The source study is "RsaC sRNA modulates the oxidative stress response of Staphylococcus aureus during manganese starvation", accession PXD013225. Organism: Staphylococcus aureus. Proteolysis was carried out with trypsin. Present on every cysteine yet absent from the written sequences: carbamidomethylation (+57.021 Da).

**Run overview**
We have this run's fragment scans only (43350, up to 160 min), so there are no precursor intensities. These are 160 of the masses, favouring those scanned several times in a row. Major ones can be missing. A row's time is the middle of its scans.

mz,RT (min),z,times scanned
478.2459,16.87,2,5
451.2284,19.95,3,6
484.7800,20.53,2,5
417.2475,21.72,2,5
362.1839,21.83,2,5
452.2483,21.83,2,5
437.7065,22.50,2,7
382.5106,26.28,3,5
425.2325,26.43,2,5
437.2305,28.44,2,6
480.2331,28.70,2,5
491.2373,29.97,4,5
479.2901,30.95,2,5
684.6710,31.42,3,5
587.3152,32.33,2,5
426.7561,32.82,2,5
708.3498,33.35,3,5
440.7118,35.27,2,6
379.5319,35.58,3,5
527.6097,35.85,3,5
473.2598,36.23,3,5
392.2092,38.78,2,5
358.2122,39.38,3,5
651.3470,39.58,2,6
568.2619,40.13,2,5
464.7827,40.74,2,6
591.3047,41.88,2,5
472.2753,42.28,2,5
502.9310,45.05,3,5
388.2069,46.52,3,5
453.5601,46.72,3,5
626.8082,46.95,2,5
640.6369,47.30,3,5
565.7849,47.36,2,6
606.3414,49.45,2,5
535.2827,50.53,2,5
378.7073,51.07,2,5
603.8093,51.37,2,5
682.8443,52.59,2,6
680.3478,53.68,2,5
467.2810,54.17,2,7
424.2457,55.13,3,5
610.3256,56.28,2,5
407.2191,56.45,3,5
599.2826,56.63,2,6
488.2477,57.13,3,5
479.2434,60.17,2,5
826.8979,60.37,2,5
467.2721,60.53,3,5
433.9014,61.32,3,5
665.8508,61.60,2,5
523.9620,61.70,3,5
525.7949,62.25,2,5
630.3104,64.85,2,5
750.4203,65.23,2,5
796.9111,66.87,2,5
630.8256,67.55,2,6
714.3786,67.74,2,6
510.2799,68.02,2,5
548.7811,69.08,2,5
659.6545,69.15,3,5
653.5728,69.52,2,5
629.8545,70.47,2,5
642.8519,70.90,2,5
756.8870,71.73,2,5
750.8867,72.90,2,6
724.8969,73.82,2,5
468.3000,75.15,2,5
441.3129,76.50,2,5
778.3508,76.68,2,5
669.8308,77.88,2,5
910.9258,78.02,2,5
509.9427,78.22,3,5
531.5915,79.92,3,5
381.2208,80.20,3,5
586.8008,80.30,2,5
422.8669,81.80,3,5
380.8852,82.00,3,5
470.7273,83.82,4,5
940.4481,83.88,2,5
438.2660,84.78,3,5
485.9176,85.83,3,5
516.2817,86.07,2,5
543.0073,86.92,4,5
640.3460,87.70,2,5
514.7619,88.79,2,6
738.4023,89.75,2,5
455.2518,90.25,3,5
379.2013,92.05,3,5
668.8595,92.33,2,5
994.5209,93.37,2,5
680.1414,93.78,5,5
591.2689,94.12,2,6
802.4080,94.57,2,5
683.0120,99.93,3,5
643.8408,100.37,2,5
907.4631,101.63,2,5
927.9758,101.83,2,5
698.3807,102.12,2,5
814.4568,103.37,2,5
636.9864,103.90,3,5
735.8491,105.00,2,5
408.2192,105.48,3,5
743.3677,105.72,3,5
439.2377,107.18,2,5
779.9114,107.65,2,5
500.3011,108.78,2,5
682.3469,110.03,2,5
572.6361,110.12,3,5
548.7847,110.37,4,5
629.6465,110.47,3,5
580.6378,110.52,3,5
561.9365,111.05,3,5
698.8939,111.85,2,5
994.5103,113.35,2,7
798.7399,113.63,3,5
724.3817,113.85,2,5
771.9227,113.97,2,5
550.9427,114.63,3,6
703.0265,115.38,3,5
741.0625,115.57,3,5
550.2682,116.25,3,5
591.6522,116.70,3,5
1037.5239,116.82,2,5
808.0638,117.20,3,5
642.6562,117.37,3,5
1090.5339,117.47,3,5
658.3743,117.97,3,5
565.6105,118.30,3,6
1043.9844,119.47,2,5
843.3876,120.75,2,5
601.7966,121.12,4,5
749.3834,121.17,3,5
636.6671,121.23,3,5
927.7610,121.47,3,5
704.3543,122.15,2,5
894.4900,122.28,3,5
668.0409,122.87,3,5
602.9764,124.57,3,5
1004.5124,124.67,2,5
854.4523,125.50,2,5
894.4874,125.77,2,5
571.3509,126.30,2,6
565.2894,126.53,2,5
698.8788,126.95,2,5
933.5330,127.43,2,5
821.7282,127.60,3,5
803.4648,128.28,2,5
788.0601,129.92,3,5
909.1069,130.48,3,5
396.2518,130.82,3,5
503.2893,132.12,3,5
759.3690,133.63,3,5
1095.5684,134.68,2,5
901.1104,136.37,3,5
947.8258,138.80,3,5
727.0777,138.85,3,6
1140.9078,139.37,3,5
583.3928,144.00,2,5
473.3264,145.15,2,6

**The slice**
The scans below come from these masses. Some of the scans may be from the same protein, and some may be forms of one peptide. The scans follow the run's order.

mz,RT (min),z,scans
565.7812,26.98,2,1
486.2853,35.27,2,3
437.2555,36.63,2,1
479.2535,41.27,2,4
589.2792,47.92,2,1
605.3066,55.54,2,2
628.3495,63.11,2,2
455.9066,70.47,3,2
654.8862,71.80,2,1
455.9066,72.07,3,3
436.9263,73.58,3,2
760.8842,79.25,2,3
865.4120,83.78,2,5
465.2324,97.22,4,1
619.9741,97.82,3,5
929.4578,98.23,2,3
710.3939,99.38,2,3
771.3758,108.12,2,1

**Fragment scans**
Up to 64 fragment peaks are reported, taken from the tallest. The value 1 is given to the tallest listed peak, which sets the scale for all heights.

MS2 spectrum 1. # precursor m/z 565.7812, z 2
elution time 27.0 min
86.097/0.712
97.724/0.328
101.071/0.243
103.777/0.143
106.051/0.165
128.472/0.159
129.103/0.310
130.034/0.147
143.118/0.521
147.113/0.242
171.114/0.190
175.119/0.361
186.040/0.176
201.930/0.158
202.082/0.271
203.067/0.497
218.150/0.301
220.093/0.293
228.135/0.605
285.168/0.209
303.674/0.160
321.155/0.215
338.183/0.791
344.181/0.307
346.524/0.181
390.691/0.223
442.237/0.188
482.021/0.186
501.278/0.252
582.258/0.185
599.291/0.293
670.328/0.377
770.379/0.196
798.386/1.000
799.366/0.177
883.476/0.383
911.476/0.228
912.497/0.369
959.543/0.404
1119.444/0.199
Candidate: QRQGEAQLNS - 99%
Source protein: Lipoyl synthase (lipA, P65285)
Peak labels: immonium L/I (86.097); a1 (101.071); y1 (106.051); y2-H2O (202.082); y2-NH3 (203.067); y2 (220.093); b2 (285.168); b7-H2O 2+ (390.691); b5 (599.291); b6 (670.328); b7 (798.386); a8 (883.476); b8 (911.476)

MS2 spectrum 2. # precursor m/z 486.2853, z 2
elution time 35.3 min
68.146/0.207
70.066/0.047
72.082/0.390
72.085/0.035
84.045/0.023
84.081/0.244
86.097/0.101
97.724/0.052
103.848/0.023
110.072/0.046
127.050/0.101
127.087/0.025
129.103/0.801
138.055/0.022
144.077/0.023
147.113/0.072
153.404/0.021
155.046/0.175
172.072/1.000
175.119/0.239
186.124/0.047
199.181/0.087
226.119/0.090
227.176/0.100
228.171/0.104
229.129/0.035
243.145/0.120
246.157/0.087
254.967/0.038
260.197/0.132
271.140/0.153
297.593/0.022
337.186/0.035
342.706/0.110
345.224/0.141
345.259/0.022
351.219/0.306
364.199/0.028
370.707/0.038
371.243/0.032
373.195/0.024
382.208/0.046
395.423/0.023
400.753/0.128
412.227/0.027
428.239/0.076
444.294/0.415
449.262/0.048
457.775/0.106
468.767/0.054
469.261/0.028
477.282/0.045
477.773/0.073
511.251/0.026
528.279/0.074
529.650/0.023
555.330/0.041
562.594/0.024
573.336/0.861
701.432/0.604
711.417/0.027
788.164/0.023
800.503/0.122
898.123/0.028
Candidate: GNVKEVVAR - 99%
Source protein: Glutamine--fructose-6-phosphate aminotransferase [isomerizing] (glmS, P64227)
Peak labels: immonium V (72.082); immonium E-H2O (84.045); immonium K-NH3 (84.081); a2 (144.077); b2-NH3 (155.046); b2 (172.072); y1 (175.119); int VK (228.171); y2-NH3 (229.129); a3 (243.145); y2 (246.157); b3 (271.140); y6-NH3 2+ (342.706); y3 (345.224); y6 2+ (351.219); b4-NH3 (382.208); y7 2+ (400.753); y4 (444.294); y8-NH3 2+ (449.262); y8 2+ (457.775); precursor-H2O 2+ (477.282); precursor-NH3 2+ (477.773); b5-NH3 (511.251); b5 (528.279); y5-H2O (555.330); y5 (573.336); y6 (701.432); y7 (800.503)

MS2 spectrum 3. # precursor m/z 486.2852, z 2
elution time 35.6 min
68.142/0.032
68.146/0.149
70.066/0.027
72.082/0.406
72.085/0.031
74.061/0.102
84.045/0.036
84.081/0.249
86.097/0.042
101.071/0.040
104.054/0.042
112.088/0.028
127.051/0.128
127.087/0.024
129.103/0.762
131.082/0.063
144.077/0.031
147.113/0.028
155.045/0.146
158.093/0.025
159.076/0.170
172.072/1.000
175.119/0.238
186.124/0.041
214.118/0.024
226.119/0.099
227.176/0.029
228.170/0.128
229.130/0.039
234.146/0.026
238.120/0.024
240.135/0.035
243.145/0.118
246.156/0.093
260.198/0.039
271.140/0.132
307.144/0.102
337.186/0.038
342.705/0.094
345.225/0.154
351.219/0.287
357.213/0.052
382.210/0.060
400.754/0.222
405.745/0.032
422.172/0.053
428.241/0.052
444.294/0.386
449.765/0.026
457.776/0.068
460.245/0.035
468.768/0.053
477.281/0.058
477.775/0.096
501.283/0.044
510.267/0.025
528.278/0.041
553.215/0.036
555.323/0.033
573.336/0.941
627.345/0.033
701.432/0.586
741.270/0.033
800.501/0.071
Same precursor as scan 2 and at about the same time. Recurring here: scan 2's y3, y4, y5, y6, y6 2+, y7, y7 2+ and y8 2+.
Candidate: GNVKEVVAR - 99%
Source protein: Glutamine--fructose-6-phosphate aminotransferase [isomerizing] (glmS, P64227)
Peak labels: immonium V (72.082); immonium E-H2O (84.045); immonium K-NH3 (84.081); immonium R-NH3 (112.088); a2 (144.077); b2-NH3 (155.045); y1-NH3 (158.093); b2 (172.072); y1 (175.119); int NV-CO (186.124); int NV (214.118); int VK (228.170); y2-NH3 (229.130); a3 (243.145); y2 (246.156); b3 (271.140); y6-NH3 2+ (342.705); y3 (345.225); y6 2+ (351.219); int VKE (357.213); b4-NH3 (382.210); y7 2+ (400.754); y4 (444.294); y8 2+ (457.776); precursor-H2O 2+ (477.281); precursor-NH3 2+ (477.775); b5-H2O (510.267); b5 (528.278); y5-H2O (555.323); y5 (573.336); b6 (627.345); y6 (701.432); y7 (800.501)

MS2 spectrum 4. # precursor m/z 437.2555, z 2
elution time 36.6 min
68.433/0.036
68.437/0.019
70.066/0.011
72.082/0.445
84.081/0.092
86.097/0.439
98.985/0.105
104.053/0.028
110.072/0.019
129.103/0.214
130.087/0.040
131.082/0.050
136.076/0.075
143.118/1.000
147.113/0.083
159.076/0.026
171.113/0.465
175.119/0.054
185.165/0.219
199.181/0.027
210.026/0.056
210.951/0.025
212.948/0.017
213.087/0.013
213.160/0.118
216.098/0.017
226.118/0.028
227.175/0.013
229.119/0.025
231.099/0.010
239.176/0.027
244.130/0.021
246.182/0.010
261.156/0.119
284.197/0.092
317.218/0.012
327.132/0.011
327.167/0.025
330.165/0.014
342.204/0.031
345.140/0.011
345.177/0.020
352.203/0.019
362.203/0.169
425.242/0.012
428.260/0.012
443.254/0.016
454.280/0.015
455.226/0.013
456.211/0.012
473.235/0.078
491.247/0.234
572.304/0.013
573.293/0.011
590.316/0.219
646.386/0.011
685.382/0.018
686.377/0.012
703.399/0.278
Candidate: AVLVETNK - 99%
Source protein: Glutamine--fructose-6-phosphate aminotransferase [isomerizing] (glmS, P64227)
Peak labels: immonium V (72.082); immonium K-NH3 (84.081); immonium L/I (86.097); y1-H2O (129.103); y1-NH3 (130.087); a2 (143.118); y1 (147.113); b2 (171.113); int VL-CO (185.165); int ET-H2O (213.087); int VL (213.160); int TN (216.098); int VE (229.119); int ET (231.099); y2-NH3 (244.130); y2 (261.156); b3 (284.197); int ETN-H2O (327.132); int VET (330.165); int LVE (342.204); int ETN (345.140); y3-NH3 (345.177); y6 2+ (352.203); y3 (362.203); int LVET (443.254); y4-H2O (473.235); y4 (491.247); y5-H2O (572.304); y5-NH3 (573.293); y5 (590.316); y6-H2O (685.382); y6-NH3 (686.377); y6 (703.399)

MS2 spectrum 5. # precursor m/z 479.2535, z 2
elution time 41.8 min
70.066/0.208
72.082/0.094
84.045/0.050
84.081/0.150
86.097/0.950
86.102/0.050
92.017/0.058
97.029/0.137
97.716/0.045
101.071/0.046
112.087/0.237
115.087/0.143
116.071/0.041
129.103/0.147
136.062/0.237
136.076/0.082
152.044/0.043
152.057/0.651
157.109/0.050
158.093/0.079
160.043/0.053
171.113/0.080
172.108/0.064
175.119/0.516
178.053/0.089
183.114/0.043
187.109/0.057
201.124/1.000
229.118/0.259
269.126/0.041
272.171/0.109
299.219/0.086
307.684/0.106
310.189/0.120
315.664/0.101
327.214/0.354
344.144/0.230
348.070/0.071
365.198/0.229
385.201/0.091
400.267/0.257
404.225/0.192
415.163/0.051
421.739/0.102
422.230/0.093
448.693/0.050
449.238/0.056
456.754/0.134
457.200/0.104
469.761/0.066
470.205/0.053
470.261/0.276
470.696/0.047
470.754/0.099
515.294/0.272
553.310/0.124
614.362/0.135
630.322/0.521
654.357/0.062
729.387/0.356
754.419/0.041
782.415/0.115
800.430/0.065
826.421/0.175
Candidate: DLDVDKPR - 99%
Source protein: Glutamine--fructose-6-phosphate aminotransferase [isomerizing] (glmS, P64227)
Peak labels: immonium P (70.066); immonium V (72.082); immonium K-NH3 (84.081); immonium L/I (86.097); immonium R-NH3 (112.087); y1-H2O (157.109); y1-NH3 (158.093); y1 (175.119); a2 (201.124); b2 (229.118); y2 (272.171); y5 2+ (307.684); b3 (344.144); y6 2+ (365.198); y3 (400.267); y7 2+ (421.739); y4 (515.294); y5 (614.362); y6 (729.387)

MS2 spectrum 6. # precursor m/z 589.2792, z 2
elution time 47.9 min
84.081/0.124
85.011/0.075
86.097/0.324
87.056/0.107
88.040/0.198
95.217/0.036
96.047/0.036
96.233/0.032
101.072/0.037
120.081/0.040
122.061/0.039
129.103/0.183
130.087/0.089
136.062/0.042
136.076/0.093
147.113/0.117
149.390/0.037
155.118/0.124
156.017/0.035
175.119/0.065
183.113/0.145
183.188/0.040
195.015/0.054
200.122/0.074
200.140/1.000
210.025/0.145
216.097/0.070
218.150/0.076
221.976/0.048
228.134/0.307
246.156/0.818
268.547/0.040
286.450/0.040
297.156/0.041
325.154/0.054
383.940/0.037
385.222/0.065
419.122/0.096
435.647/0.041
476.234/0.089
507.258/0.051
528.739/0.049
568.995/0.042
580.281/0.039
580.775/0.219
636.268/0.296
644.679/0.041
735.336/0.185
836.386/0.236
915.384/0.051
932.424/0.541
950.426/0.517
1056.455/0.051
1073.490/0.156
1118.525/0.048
Candidate: NLNTVCEEAK - 99%
Source protein: Lipoyl synthase (lipA, P65285)
Peak labels: immonium K-NH3 (84.081); immonium L/I (86.097); a1 (87.056); y1-H2O (129.103); y1-NH3 (130.087); y1 (147.113); a2 (200.140); int NT (216.097); y2 (218.150); b2 (228.134); b3-NH3 (325.154); int CEE (419.122); y4 (476.234); precursor-H2O 2+ (580.281); y5 (636.268); y6 (735.336); y7 (836.386); y8-H2O (932.424); y8 (950.426)

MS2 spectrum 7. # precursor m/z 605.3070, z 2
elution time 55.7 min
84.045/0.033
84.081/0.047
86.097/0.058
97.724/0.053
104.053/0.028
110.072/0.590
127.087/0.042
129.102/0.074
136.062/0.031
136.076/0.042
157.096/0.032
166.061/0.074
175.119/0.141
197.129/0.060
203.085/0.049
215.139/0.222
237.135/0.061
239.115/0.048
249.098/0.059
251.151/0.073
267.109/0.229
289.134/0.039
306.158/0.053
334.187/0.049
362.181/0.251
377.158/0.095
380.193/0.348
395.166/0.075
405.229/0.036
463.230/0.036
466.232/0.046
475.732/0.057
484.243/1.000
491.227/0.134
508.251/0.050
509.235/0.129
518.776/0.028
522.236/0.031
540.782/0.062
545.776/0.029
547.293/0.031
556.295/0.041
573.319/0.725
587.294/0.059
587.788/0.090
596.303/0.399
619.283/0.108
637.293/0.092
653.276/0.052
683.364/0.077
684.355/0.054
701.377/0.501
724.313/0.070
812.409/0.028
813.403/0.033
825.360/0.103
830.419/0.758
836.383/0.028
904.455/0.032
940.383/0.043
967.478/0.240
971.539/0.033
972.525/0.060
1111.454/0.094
Candidate: EIHEQPAVMR - 99%
Source protein: Glutamine--fructose-6-phosphate aminotransferase [isomerizing] (glmS, P64227)
Peak labels: immonium E-H2O (84.045); immonium L/I (86.097); immonium M (104.053); immonium H (110.072); y1 (175.119); a2 (215.139); int HE-CO (239.115); int HE-H2O (249.098); int IH (251.151); int HE (267.109); y2-NH3 (289.134); y2 (306.158); b3-H2O (362.181); int HEQ-H2O (377.158); b3 (380.193); int HEQ (395.166); y3 (405.229); y8-NH3 2+ (475.732); y8 2+ (484.243); b4-H2O (491.227); int IHEQ (508.251); b4 (509.235); y9 2+ (540.782); y5-NH3 (556.295); y5 (573.319); precursor-H2O 2+ (596.303); b5-H2O (619.283); b5 (637.293); y6-NH3 (684.355); y6 (701.377); y7-H2O (812.409); y7 (830.419); b8 (904.455); y8 (967.478)
Another precursor seems to contribute: VGNDTAMEMSR [z=2] - b2 (157.096); y4 (522.236); y5 (653.276); y6 (724.313); y7 (825.360); y8 (940.383); y10 (1111.454)

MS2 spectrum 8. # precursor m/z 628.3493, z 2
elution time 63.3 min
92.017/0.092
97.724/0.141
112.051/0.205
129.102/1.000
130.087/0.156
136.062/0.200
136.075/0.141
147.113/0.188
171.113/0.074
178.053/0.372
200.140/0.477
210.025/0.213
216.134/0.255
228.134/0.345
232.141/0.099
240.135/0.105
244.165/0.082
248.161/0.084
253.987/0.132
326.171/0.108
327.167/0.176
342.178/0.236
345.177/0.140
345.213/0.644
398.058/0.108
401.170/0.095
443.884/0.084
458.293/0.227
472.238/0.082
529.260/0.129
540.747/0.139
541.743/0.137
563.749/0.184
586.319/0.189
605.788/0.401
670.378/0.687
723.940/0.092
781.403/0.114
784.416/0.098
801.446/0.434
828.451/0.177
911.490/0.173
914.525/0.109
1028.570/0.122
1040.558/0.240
Candidate: SKELQPDIPTK - 99%
Source protein: Lipoyl synthase (lipA, P65285)
Peak labels: y1-H2O (129.102); y1-NH3 (130.087); y1 (147.113); b2 (216.134); y2 (248.161); int PDI (326.171); b3-H2O (327.167); b3 (345.177); y3 (345.213); y4 (458.293); b5 (586.319); y6 (670.378); y7-NH3 (781.403); b8 (911.490); y9 (1040.558)

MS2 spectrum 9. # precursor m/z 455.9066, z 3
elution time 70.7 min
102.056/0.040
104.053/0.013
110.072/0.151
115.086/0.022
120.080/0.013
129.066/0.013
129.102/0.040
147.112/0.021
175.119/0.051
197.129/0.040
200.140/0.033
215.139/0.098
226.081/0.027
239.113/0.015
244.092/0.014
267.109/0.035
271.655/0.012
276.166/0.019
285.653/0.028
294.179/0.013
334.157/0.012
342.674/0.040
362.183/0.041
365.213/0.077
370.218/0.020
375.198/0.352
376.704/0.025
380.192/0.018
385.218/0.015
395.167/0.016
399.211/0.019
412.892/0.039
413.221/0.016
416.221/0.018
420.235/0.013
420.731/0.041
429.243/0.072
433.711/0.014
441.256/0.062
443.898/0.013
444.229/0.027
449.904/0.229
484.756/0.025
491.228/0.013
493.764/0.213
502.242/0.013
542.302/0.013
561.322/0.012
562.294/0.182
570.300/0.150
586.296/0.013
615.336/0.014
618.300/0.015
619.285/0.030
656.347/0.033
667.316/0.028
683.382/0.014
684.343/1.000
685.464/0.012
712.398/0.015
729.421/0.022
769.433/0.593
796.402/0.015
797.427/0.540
Compared with scan 7, the neutral mass is about 156.10 Da heavier. Shared peaks include scan 7's b3 and y1. Moved by the same mass, divided by the ion's charge: scan 7's y5 to 729.421 (y6 here), y8 2+ to 562.294 (y9 2+ here).
Candidate: EIHEQPAVMRR - 99%
Source protein: Glutamine--fructose-6-phosphate aminotransferase [isomerizing] (glmS, P64227)
Peak labels: a1 (102.056); immonium M (104.053); immonium H (110.072); y1 (175.119); a2 (215.139); b3-H2O (362.183); y6 2+ (365.213); y9 3+ (375.198); b3 (380.192); int HEQ (395.167); y10 3+ (412.892); y7-NH3 2+ (420.731); y7 2+ (429.243); precursor-H2O 3+ (449.904); y8-H2O 2+ (484.756); b4-H2O (491.228); y8 2+ (493.764); y9 2+ (562.294); y5-NH3 (615.336); b5-H2O (619.285); y6-NH3 (712.398); y6 (729.421)

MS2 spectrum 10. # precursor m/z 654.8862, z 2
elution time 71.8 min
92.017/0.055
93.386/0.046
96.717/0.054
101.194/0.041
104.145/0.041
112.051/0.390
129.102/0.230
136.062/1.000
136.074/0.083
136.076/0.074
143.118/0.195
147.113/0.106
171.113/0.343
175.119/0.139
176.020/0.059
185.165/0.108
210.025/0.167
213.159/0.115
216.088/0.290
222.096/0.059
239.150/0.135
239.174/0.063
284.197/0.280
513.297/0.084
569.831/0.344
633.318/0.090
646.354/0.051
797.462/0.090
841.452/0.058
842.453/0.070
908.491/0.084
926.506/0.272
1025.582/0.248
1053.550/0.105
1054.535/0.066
Relative to scan 4, the neutral mass is about 435.26 Da heavier. The peaks in common include scan 4's b2, b3 and y1. Shifted by that mass, divided by the ion's charge: scan 4's y3 to 797.462 (y7 here), y4 to 926.506 (y8 here), y6 2+ to 569.831 (y10 2+ here).
Candidate: AVLVETNKLGHK - 99%
Source protein: Glutamine--fructose-6-phosphate aminotransferase [isomerizing] (glmS, P64227)
Peak labels: y1-H2O (129.102); a2 (143.118); y1 (147.113); b2 (171.113); b3 (284.197); b10 2+ (513.297); y10 2+ (569.831); y7 (797.462); y8-H2O (908.491); y8 (926.506)

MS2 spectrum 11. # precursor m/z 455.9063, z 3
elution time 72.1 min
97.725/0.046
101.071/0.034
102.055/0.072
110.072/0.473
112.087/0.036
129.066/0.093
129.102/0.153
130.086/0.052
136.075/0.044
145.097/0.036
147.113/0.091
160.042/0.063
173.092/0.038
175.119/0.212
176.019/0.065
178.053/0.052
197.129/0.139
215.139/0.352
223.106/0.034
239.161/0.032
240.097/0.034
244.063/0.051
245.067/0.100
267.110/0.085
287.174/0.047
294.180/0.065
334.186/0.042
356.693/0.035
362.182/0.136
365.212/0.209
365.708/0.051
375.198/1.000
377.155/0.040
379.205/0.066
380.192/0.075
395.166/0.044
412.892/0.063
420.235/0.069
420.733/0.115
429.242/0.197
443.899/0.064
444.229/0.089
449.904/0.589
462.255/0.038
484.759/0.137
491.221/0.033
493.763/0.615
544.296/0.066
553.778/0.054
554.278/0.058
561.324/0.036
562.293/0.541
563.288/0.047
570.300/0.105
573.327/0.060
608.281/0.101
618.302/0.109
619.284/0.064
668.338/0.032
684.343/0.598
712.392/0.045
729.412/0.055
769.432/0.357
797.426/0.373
The same precursor as scan 9. Shared peaks include scan 9's y1, y6, y6 2+, y7 2+, y8 2+, y9 2+, y9 3+ and y10 3+.
Candidate: EIHEQPAVMRR - 99%
Source protein: Glutamine--fructose-6-phosphate aminotransferase [isomerizing] (glmS, P64227)
Peak labels: immonium Q (101.071); a1 (102.055); immonium H (110.072); immonium R-NH3 (112.087); y1 (175.119); a2 (215.139); int HE (267.110); y6-NH3 2+ (356.693); b3-H2O (362.182); y6 2+ (365.212); y9 3+ (375.198); int HEQ-H2O (377.155); b3 (380.192); int HEQ (395.166); y10 3+ (412.892); y7-NH3 2+ (420.733); y7 2+ (429.242); precursor-H2O 3+ (449.904); y3 (462.255); y8-H2O 2+ (484.759); b4-H2O (491.221); y8 2+ (493.763); y4-NH3 (544.296); y9-NH3 2+ (553.778); y9-NH3 2+ 13C (554.278); y4 (561.324); y9 2+ (562.293); b5-H2O (619.284); y6-NH3 (712.392); y6 (729.412)

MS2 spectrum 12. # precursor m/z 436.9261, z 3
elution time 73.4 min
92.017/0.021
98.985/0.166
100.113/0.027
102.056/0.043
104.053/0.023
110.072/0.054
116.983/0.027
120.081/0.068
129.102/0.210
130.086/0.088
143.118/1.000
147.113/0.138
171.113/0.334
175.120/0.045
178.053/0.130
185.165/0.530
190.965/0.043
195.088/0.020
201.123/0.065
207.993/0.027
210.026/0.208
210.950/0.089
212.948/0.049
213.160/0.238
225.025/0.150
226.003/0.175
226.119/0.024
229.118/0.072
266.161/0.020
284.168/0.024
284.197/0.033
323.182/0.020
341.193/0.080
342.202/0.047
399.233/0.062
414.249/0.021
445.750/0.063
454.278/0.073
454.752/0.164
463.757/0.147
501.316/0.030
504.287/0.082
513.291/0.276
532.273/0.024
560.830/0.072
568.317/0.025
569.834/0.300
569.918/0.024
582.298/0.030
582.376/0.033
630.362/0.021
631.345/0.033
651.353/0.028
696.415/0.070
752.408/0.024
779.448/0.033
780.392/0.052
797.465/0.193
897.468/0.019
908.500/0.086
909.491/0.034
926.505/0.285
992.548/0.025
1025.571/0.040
Same neutral mass as scan 10, at another charge, but 2 min later. The peaks in common include that scan's b2, b3, y1, y7, y8 and y10 2+.
Candidate: AVLVETNKLGHK - 99%
Source protein: Glutamine--fructose-6-phosphate aminotransferase [isomerizing] (glmS, P64227)
Peak labels: immonium E (102.056); immonium H (110.072); y1-H2O (129.102); y1-NH3 (130.086); a2 (143.118); y1 (147.113); b2 (171.113); int VL-CO (185.165); int GH (195.088); int VE-CO (201.123); int VL (213.160); int VE (229.118); y2-H2O (266.161); y2 (284.168); b3 (284.197); y3-H2O (323.182); y3 (341.193); int LVE (342.202); y7 2+ (399.233); y4 (454.278); y8-H2O 2+ (454.752); y8 2+ (463.757); y9-H2O 2+ (504.287); y9 2+ (513.291); y10-H2O 2+ (560.830); y10 2+ (569.834); y5 (582.376); y6 (696.415); y7-H2O (779.448); y7 (797.465); y8-H2O (908.500); y8 (926.505); y9 (1025.571)

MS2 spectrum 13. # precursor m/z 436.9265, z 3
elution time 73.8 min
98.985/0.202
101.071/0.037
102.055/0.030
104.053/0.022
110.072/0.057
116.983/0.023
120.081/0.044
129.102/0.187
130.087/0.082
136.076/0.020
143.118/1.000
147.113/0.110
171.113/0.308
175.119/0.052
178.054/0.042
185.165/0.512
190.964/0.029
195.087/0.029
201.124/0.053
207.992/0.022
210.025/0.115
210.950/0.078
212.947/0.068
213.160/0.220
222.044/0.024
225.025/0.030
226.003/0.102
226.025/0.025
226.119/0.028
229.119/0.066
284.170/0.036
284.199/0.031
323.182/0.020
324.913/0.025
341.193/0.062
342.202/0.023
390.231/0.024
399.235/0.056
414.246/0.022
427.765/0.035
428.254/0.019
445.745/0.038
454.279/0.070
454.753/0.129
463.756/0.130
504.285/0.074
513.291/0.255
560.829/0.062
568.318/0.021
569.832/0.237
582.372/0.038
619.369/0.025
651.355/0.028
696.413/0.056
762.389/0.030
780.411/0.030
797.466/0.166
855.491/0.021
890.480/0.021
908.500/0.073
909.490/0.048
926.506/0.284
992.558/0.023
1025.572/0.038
Same neutral mass as scan 10, at another charge, but 2 min later. Recurring here: that scan's b2, b3, y1, y7, y8 and y10 2+.
Candidate: AVLVETNKLGHK - 99%
Source protein: Glutamine--fructose-6-phosphate aminotransferase [isomerizing] (glmS, P64227)
Peak labels: immonium E (102.055); immonium H (110.072); y1-H2O (129.102); y1-NH3 (130.087); a2 (143.118); y1 (147.113); b2 (171.113); int VL-CO (185.165); int GH (195.087); int VE-CO (201.124); int VL (213.160); int VE (229.119); y2 (284.170); b3 (284.199); y3-H2O (323.182); y3 (341.193); int LVE (342.202); y7-H2O 2+ (390.231); y7 2+ (399.235); b8 2+ (428.254); y4 (454.279); y8-H2O 2+ (454.753); y8 2+ (463.756); y9-H2O 2+ (504.285); y9 2+ (513.291); y10-H2O 2+ (560.829); y10 2+ (569.832); y5 (582.372); y11 2+ (619.369); y6 (696.413); y7 (797.466); b8 (855.491); y8-H2O (908.500); y8-NH3 (909.490); y8 (926.506); y9 (1025.572)

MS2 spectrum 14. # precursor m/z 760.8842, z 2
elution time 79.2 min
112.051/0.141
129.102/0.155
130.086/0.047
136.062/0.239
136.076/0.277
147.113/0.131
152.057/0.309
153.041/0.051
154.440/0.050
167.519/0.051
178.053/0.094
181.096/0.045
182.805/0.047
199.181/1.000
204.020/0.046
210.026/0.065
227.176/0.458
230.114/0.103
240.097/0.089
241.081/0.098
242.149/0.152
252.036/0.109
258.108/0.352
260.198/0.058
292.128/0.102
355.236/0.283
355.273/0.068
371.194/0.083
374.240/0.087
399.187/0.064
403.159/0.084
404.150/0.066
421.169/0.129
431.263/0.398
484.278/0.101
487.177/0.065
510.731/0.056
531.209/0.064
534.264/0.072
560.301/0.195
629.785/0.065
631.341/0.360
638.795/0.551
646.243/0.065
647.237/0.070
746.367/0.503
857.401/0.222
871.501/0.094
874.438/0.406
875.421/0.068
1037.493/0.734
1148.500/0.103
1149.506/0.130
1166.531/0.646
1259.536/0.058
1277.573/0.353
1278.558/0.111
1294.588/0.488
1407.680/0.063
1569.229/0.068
Candidate: IIQEYQDAEGNLK - 99%
Source protein: Glutamine--fructose-6-phosphate aminotransferase [isomerizing] (glmS, P64227)
Peak labels: y1-H2O (129.102); y1-NH3 (130.086); immonium Y (136.076); y1 (147.113); a2 (199.181); b2 (227.176); int QE-CO (230.114); int QE-H2O (240.097); int IQ (242.149); int QE (258.108); y2 (260.198); int YQ (292.128); b3 (355.236); int IQE (371.194); y3 (374.240); y4 (431.263); b4 (484.278); y9-NH3 2+ (510.731); y5 (560.301); y6 (631.341); y11-H2O 2+ (638.795); y7 (746.367); y8-NH3 (857.401); y8 (874.438); y9 (1037.493); y10-NH3 (1149.506); y10 (1166.531); y11-NH3 (1277.573); y11 (1294.588); y12 (1407.680)

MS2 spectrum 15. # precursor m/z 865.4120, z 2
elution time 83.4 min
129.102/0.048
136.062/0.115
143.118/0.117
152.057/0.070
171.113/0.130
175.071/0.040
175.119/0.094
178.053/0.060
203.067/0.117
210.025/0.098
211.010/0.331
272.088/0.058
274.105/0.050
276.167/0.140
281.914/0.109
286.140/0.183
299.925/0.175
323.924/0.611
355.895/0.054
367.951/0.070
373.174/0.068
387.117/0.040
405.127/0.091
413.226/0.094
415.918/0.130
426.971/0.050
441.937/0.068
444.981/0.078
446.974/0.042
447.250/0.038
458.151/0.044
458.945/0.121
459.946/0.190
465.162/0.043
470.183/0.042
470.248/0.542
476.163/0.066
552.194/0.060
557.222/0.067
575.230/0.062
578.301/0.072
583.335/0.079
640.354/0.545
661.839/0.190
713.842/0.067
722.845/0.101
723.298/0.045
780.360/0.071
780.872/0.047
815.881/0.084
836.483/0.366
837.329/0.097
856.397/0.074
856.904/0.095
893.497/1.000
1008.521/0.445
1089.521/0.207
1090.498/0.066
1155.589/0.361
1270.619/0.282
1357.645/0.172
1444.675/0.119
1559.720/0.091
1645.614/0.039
Candidate: VADSSDFDGPVGIGHTR - 99%
Source protein: Glutamine--fructose-6-phosphate aminotransferase [isomerizing] (glmS, P64227)
Peak labels: a2 (143.118); b2 (171.113); int SS (175.071); y1 (175.119); int DS (203.067); int ADS (274.105); y2 (276.167); b3 (286.140); b4 (373.174); int DSSD (405.127); y3 (413.226); y9 2+ (447.250); int SDFD (465.162); y4 (470.248); b6-H2O (557.222); b6 (575.230); y11 2+ (578.301); y5 (583.335); y6 (640.354); y14-H2O 2+ (713.842); y14 2+ (722.845); y15 2+ (780.360); y16 2+ (815.881); y8 (836.483); b8 (837.329); precursor-H2O 2+ (856.397); precursor-NH3 2+ (856.904); y9 (893.497); y10 (1008.521); y11 (1155.589); y12 (1270.619); y13 (1357.645); y14 (1444.675); y15 (1559.720)

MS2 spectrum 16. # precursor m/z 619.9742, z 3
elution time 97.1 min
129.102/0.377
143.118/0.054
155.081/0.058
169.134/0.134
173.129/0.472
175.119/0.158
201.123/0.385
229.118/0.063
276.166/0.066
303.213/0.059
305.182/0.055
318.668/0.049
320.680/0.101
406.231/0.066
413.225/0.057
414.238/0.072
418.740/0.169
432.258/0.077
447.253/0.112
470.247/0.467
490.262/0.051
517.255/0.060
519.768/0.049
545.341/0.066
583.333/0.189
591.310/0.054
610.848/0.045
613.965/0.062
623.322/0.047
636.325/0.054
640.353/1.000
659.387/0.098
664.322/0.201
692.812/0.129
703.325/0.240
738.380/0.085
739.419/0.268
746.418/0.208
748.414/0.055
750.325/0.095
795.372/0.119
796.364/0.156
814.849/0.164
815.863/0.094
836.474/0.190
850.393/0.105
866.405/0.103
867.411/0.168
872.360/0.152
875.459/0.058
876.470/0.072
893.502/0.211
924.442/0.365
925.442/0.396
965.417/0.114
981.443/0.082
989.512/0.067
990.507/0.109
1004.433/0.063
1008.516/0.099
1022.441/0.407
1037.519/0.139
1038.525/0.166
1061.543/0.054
Against scan 15, this peptide measures about 128.09 Da heavier. Shared peaks include scan 15's y3, y4, y5, y6, y8, y9, y9 2+ and y10. Shifted by that mass: scan 15's b3 to 414.238 (b4 here), b6 to 703.325 (b7 here), b8 to 965.417 (b9 here).
Candidate: KVADSSDFDGPVGIGHTR - 99%
Source protein: Glutamine--fructose-6-phosphate aminotransferase [isomerizing] (glmS, P64227)
Peak labels: int GP (155.081); y1 (175.119); y2 (276.166); y6 2+ (320.680); y3 (413.225); b4 (414.238); y8 2+ (418.740); y9 2+ (447.253); y4 (470.247); y5 (583.333); precursor-H2O 3+ (613.965); y6-NH3 (623.322); y6 (640.353); b7 (703.325); y7 (739.419); y8 (836.474); b8 (850.393); y9-NH3 (876.470); y9 (893.502); b9 (965.417); y10-H2O (990.507); b10-H2O (1004.433); y10 (1008.516); b10 (1022.441)

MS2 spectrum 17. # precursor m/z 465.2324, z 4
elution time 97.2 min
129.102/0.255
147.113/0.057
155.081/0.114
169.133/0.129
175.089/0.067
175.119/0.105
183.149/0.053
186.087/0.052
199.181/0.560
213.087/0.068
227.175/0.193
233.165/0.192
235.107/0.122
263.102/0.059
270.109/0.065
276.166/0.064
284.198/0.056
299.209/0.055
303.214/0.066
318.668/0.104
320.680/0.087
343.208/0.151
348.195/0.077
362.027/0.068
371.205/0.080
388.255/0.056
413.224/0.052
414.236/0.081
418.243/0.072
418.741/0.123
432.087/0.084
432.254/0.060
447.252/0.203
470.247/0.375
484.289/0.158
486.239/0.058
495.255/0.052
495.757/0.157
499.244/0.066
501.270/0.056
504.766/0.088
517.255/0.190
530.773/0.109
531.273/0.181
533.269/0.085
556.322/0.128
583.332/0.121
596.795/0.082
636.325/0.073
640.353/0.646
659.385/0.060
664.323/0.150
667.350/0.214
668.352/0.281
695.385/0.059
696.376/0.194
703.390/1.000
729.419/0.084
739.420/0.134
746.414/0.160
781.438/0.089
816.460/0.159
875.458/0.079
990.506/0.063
Same neutral mass as scan 16, at another charge and at about the same time. Shared peaks include that scan's y3, y4, y5, y6, y6 2+, y7, y8 2+ and y9 2+.
Candidate: KVADSSDFDGPVGIGHTR - 99%
Source protein: Glutamine--fructose-6-phosphate aminotransferase [isomerizing] (glmS, P64227)
Peak labels: y1 (175.119); int DGP (270.109); y2 (276.166); b3 (299.209); y6 2+ (320.680); y3 (413.224); b4 (414.236); y8 2+ (418.741); y9 2+ (447.252); y4 (470.247); y10-H2O 2+ (495.757); b5 (501.270); y10 2+ (504.766); y5 (583.332); y6 (640.353); y7 (739.420); y10-H2O (990.506)

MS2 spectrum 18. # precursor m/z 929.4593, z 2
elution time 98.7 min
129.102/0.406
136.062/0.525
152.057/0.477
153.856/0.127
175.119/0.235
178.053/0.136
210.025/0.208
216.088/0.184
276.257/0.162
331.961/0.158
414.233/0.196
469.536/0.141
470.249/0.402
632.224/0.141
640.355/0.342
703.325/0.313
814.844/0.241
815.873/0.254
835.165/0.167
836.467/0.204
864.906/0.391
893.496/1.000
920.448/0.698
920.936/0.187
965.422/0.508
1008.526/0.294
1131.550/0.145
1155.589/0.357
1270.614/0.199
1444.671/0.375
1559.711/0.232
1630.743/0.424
Same neutral mass as scan 16, in a different charge state, but 2 min later. The peaks in common include scan 16's b7, b9, y1, y4, y6, y8, y9 and y10.
Candidate: KVADSSDFDGPVGIGHTR - 99%
Source protein: Glutamine--fructose-6-phosphate aminotransferase [isomerizing] (glmS, P64227)
Peak labels: y1 (175.119); b4 (414.233); y4 (470.249); y6 (640.355); b7 (703.325); y16 2+ (815.873); y8 (836.467); y9 (893.496); precursor-H2O 2+ (920.448); precursor-NH3 2+ (920.936); b9 (965.422); y10 (1008.526); y11 (1155.589); y12 (1270.614); y14 (1444.671); y15 (1559.711); y16 (1630.743)

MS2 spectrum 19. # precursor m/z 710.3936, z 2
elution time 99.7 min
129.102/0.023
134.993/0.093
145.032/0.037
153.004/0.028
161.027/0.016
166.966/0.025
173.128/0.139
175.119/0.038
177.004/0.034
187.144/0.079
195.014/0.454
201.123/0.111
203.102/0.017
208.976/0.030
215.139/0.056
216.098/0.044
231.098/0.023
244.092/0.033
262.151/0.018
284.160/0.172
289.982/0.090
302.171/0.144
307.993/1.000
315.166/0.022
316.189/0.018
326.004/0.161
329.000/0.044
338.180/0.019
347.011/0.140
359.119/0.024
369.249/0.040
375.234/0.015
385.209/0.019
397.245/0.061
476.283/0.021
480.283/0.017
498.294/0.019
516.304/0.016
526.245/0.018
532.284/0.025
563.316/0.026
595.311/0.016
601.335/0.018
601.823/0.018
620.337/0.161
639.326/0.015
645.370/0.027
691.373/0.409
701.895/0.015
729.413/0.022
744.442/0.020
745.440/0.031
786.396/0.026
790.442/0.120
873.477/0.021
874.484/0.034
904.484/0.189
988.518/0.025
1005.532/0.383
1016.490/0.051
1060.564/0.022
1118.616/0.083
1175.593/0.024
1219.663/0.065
Candidate: SLTITNVAGSTLSR - 99%
Source protein: Glutamine--fructose-6-phosphate aminotransferase [isomerizing] (glmS, P64227)
Peak labels: a2 (173.128); y1 (175.119); int LT-CO (187.144); b2 (201.123); int LT (215.139); int TN (216.098); y2 (262.151); b3-H2O (284.160); b3 (302.171); int TNV (315.166); int TIT (316.189); y3 (375.234); b4-H2O (397.245); y4 (476.283); b5-H2O (498.294); b5 (516.304); y5 (563.316); y12-H2O 2+ (601.335); y12-NH3 2+ (601.823); y6 (620.337); y7 (691.373); b7 (729.413); y8 (790.442); y9 (904.484); y10 (1005.532); y11 (1118.616); y12 (1219.663)

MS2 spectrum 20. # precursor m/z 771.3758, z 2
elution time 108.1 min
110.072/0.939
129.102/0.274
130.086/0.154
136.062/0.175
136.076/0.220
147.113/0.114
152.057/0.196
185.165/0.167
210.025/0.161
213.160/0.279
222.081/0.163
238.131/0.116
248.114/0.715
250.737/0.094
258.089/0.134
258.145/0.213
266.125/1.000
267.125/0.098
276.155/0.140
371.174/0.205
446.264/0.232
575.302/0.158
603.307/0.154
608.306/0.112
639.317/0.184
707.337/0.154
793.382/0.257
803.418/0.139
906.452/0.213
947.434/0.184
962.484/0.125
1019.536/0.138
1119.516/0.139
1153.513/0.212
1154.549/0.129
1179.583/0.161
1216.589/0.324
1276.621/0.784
Candidate: GAHPCIISMEGLEK - 99%
Source protein: Glutamine--fructose-6-phosphate aminotransferase [isomerizing] (glmS, P64227)
Peak labels: immonium H (110.072); y1-H2O (129.102); y1-NH3 (130.086); y1 (147.113); a3 (238.131); b3-H2O (248.114); int PC (258.089); y2-H2O (258.145); b3 (266.125); y2 (276.155); int PCI (371.174); y4 (446.264); y5 (575.302); y12 2+ (707.337); y7 (793.382); y8 (906.452); y9 (1019.536); b11 (1153.513); y10 (1179.583); y11 (1276.621)

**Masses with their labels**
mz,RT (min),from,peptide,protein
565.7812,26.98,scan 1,QRQGEAQLNS,lipA
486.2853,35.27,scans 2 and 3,GNVKEVVAR,glmS
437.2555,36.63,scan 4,AVLVETNK,glmS
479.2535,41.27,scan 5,DLDVDKPR,glmS
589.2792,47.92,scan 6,NLNTVCEEAK,lipA
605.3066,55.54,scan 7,EIHEQPAVMR,glmS
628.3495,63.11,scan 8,SKELQPDIPTK,lipA
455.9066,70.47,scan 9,EIHEQPAVMRR,glmS
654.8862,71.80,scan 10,AVLVETNKLGHK,glmS
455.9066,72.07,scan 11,EIHEQPAVMRR,glmS
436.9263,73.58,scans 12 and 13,AVLVETNKLGHK,glmS
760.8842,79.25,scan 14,IIQEYQDAEGNLK,glmS
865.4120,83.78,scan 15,VADSSDFDGPVGIGHTR,glmS
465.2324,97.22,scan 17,KVADSSDFDGPVGIGHTR,glmS
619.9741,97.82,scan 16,KVADSSDFDGPVGIGHTR,glmS
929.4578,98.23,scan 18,KVADSSDFDGPVGIGHTR,glmS
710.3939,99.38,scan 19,SLTITNVAGSTLSR,glmS
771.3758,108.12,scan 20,GAHPCIISMEGLEK,glmS

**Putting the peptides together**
- Scans 1, 6 and 8: 3 peptides of Lipoyl synthase (lipA, P65285). These scans cover residues 36-45, 194-204 and 296-305 of its 305 residues.
- Scans 2, 3, 4, 5, 7, 9, 10, 11, 12, 13, 14, 15, 16, 17, 18, 19 and 20: 11 peptides of Glutamine--fructose-6-phosphate aminotransferase [isomerizing] (glmS, P64227). These scans cover residues 56-73, 256-279, 356-381, 528-550 and 585-592 of its 601 residues.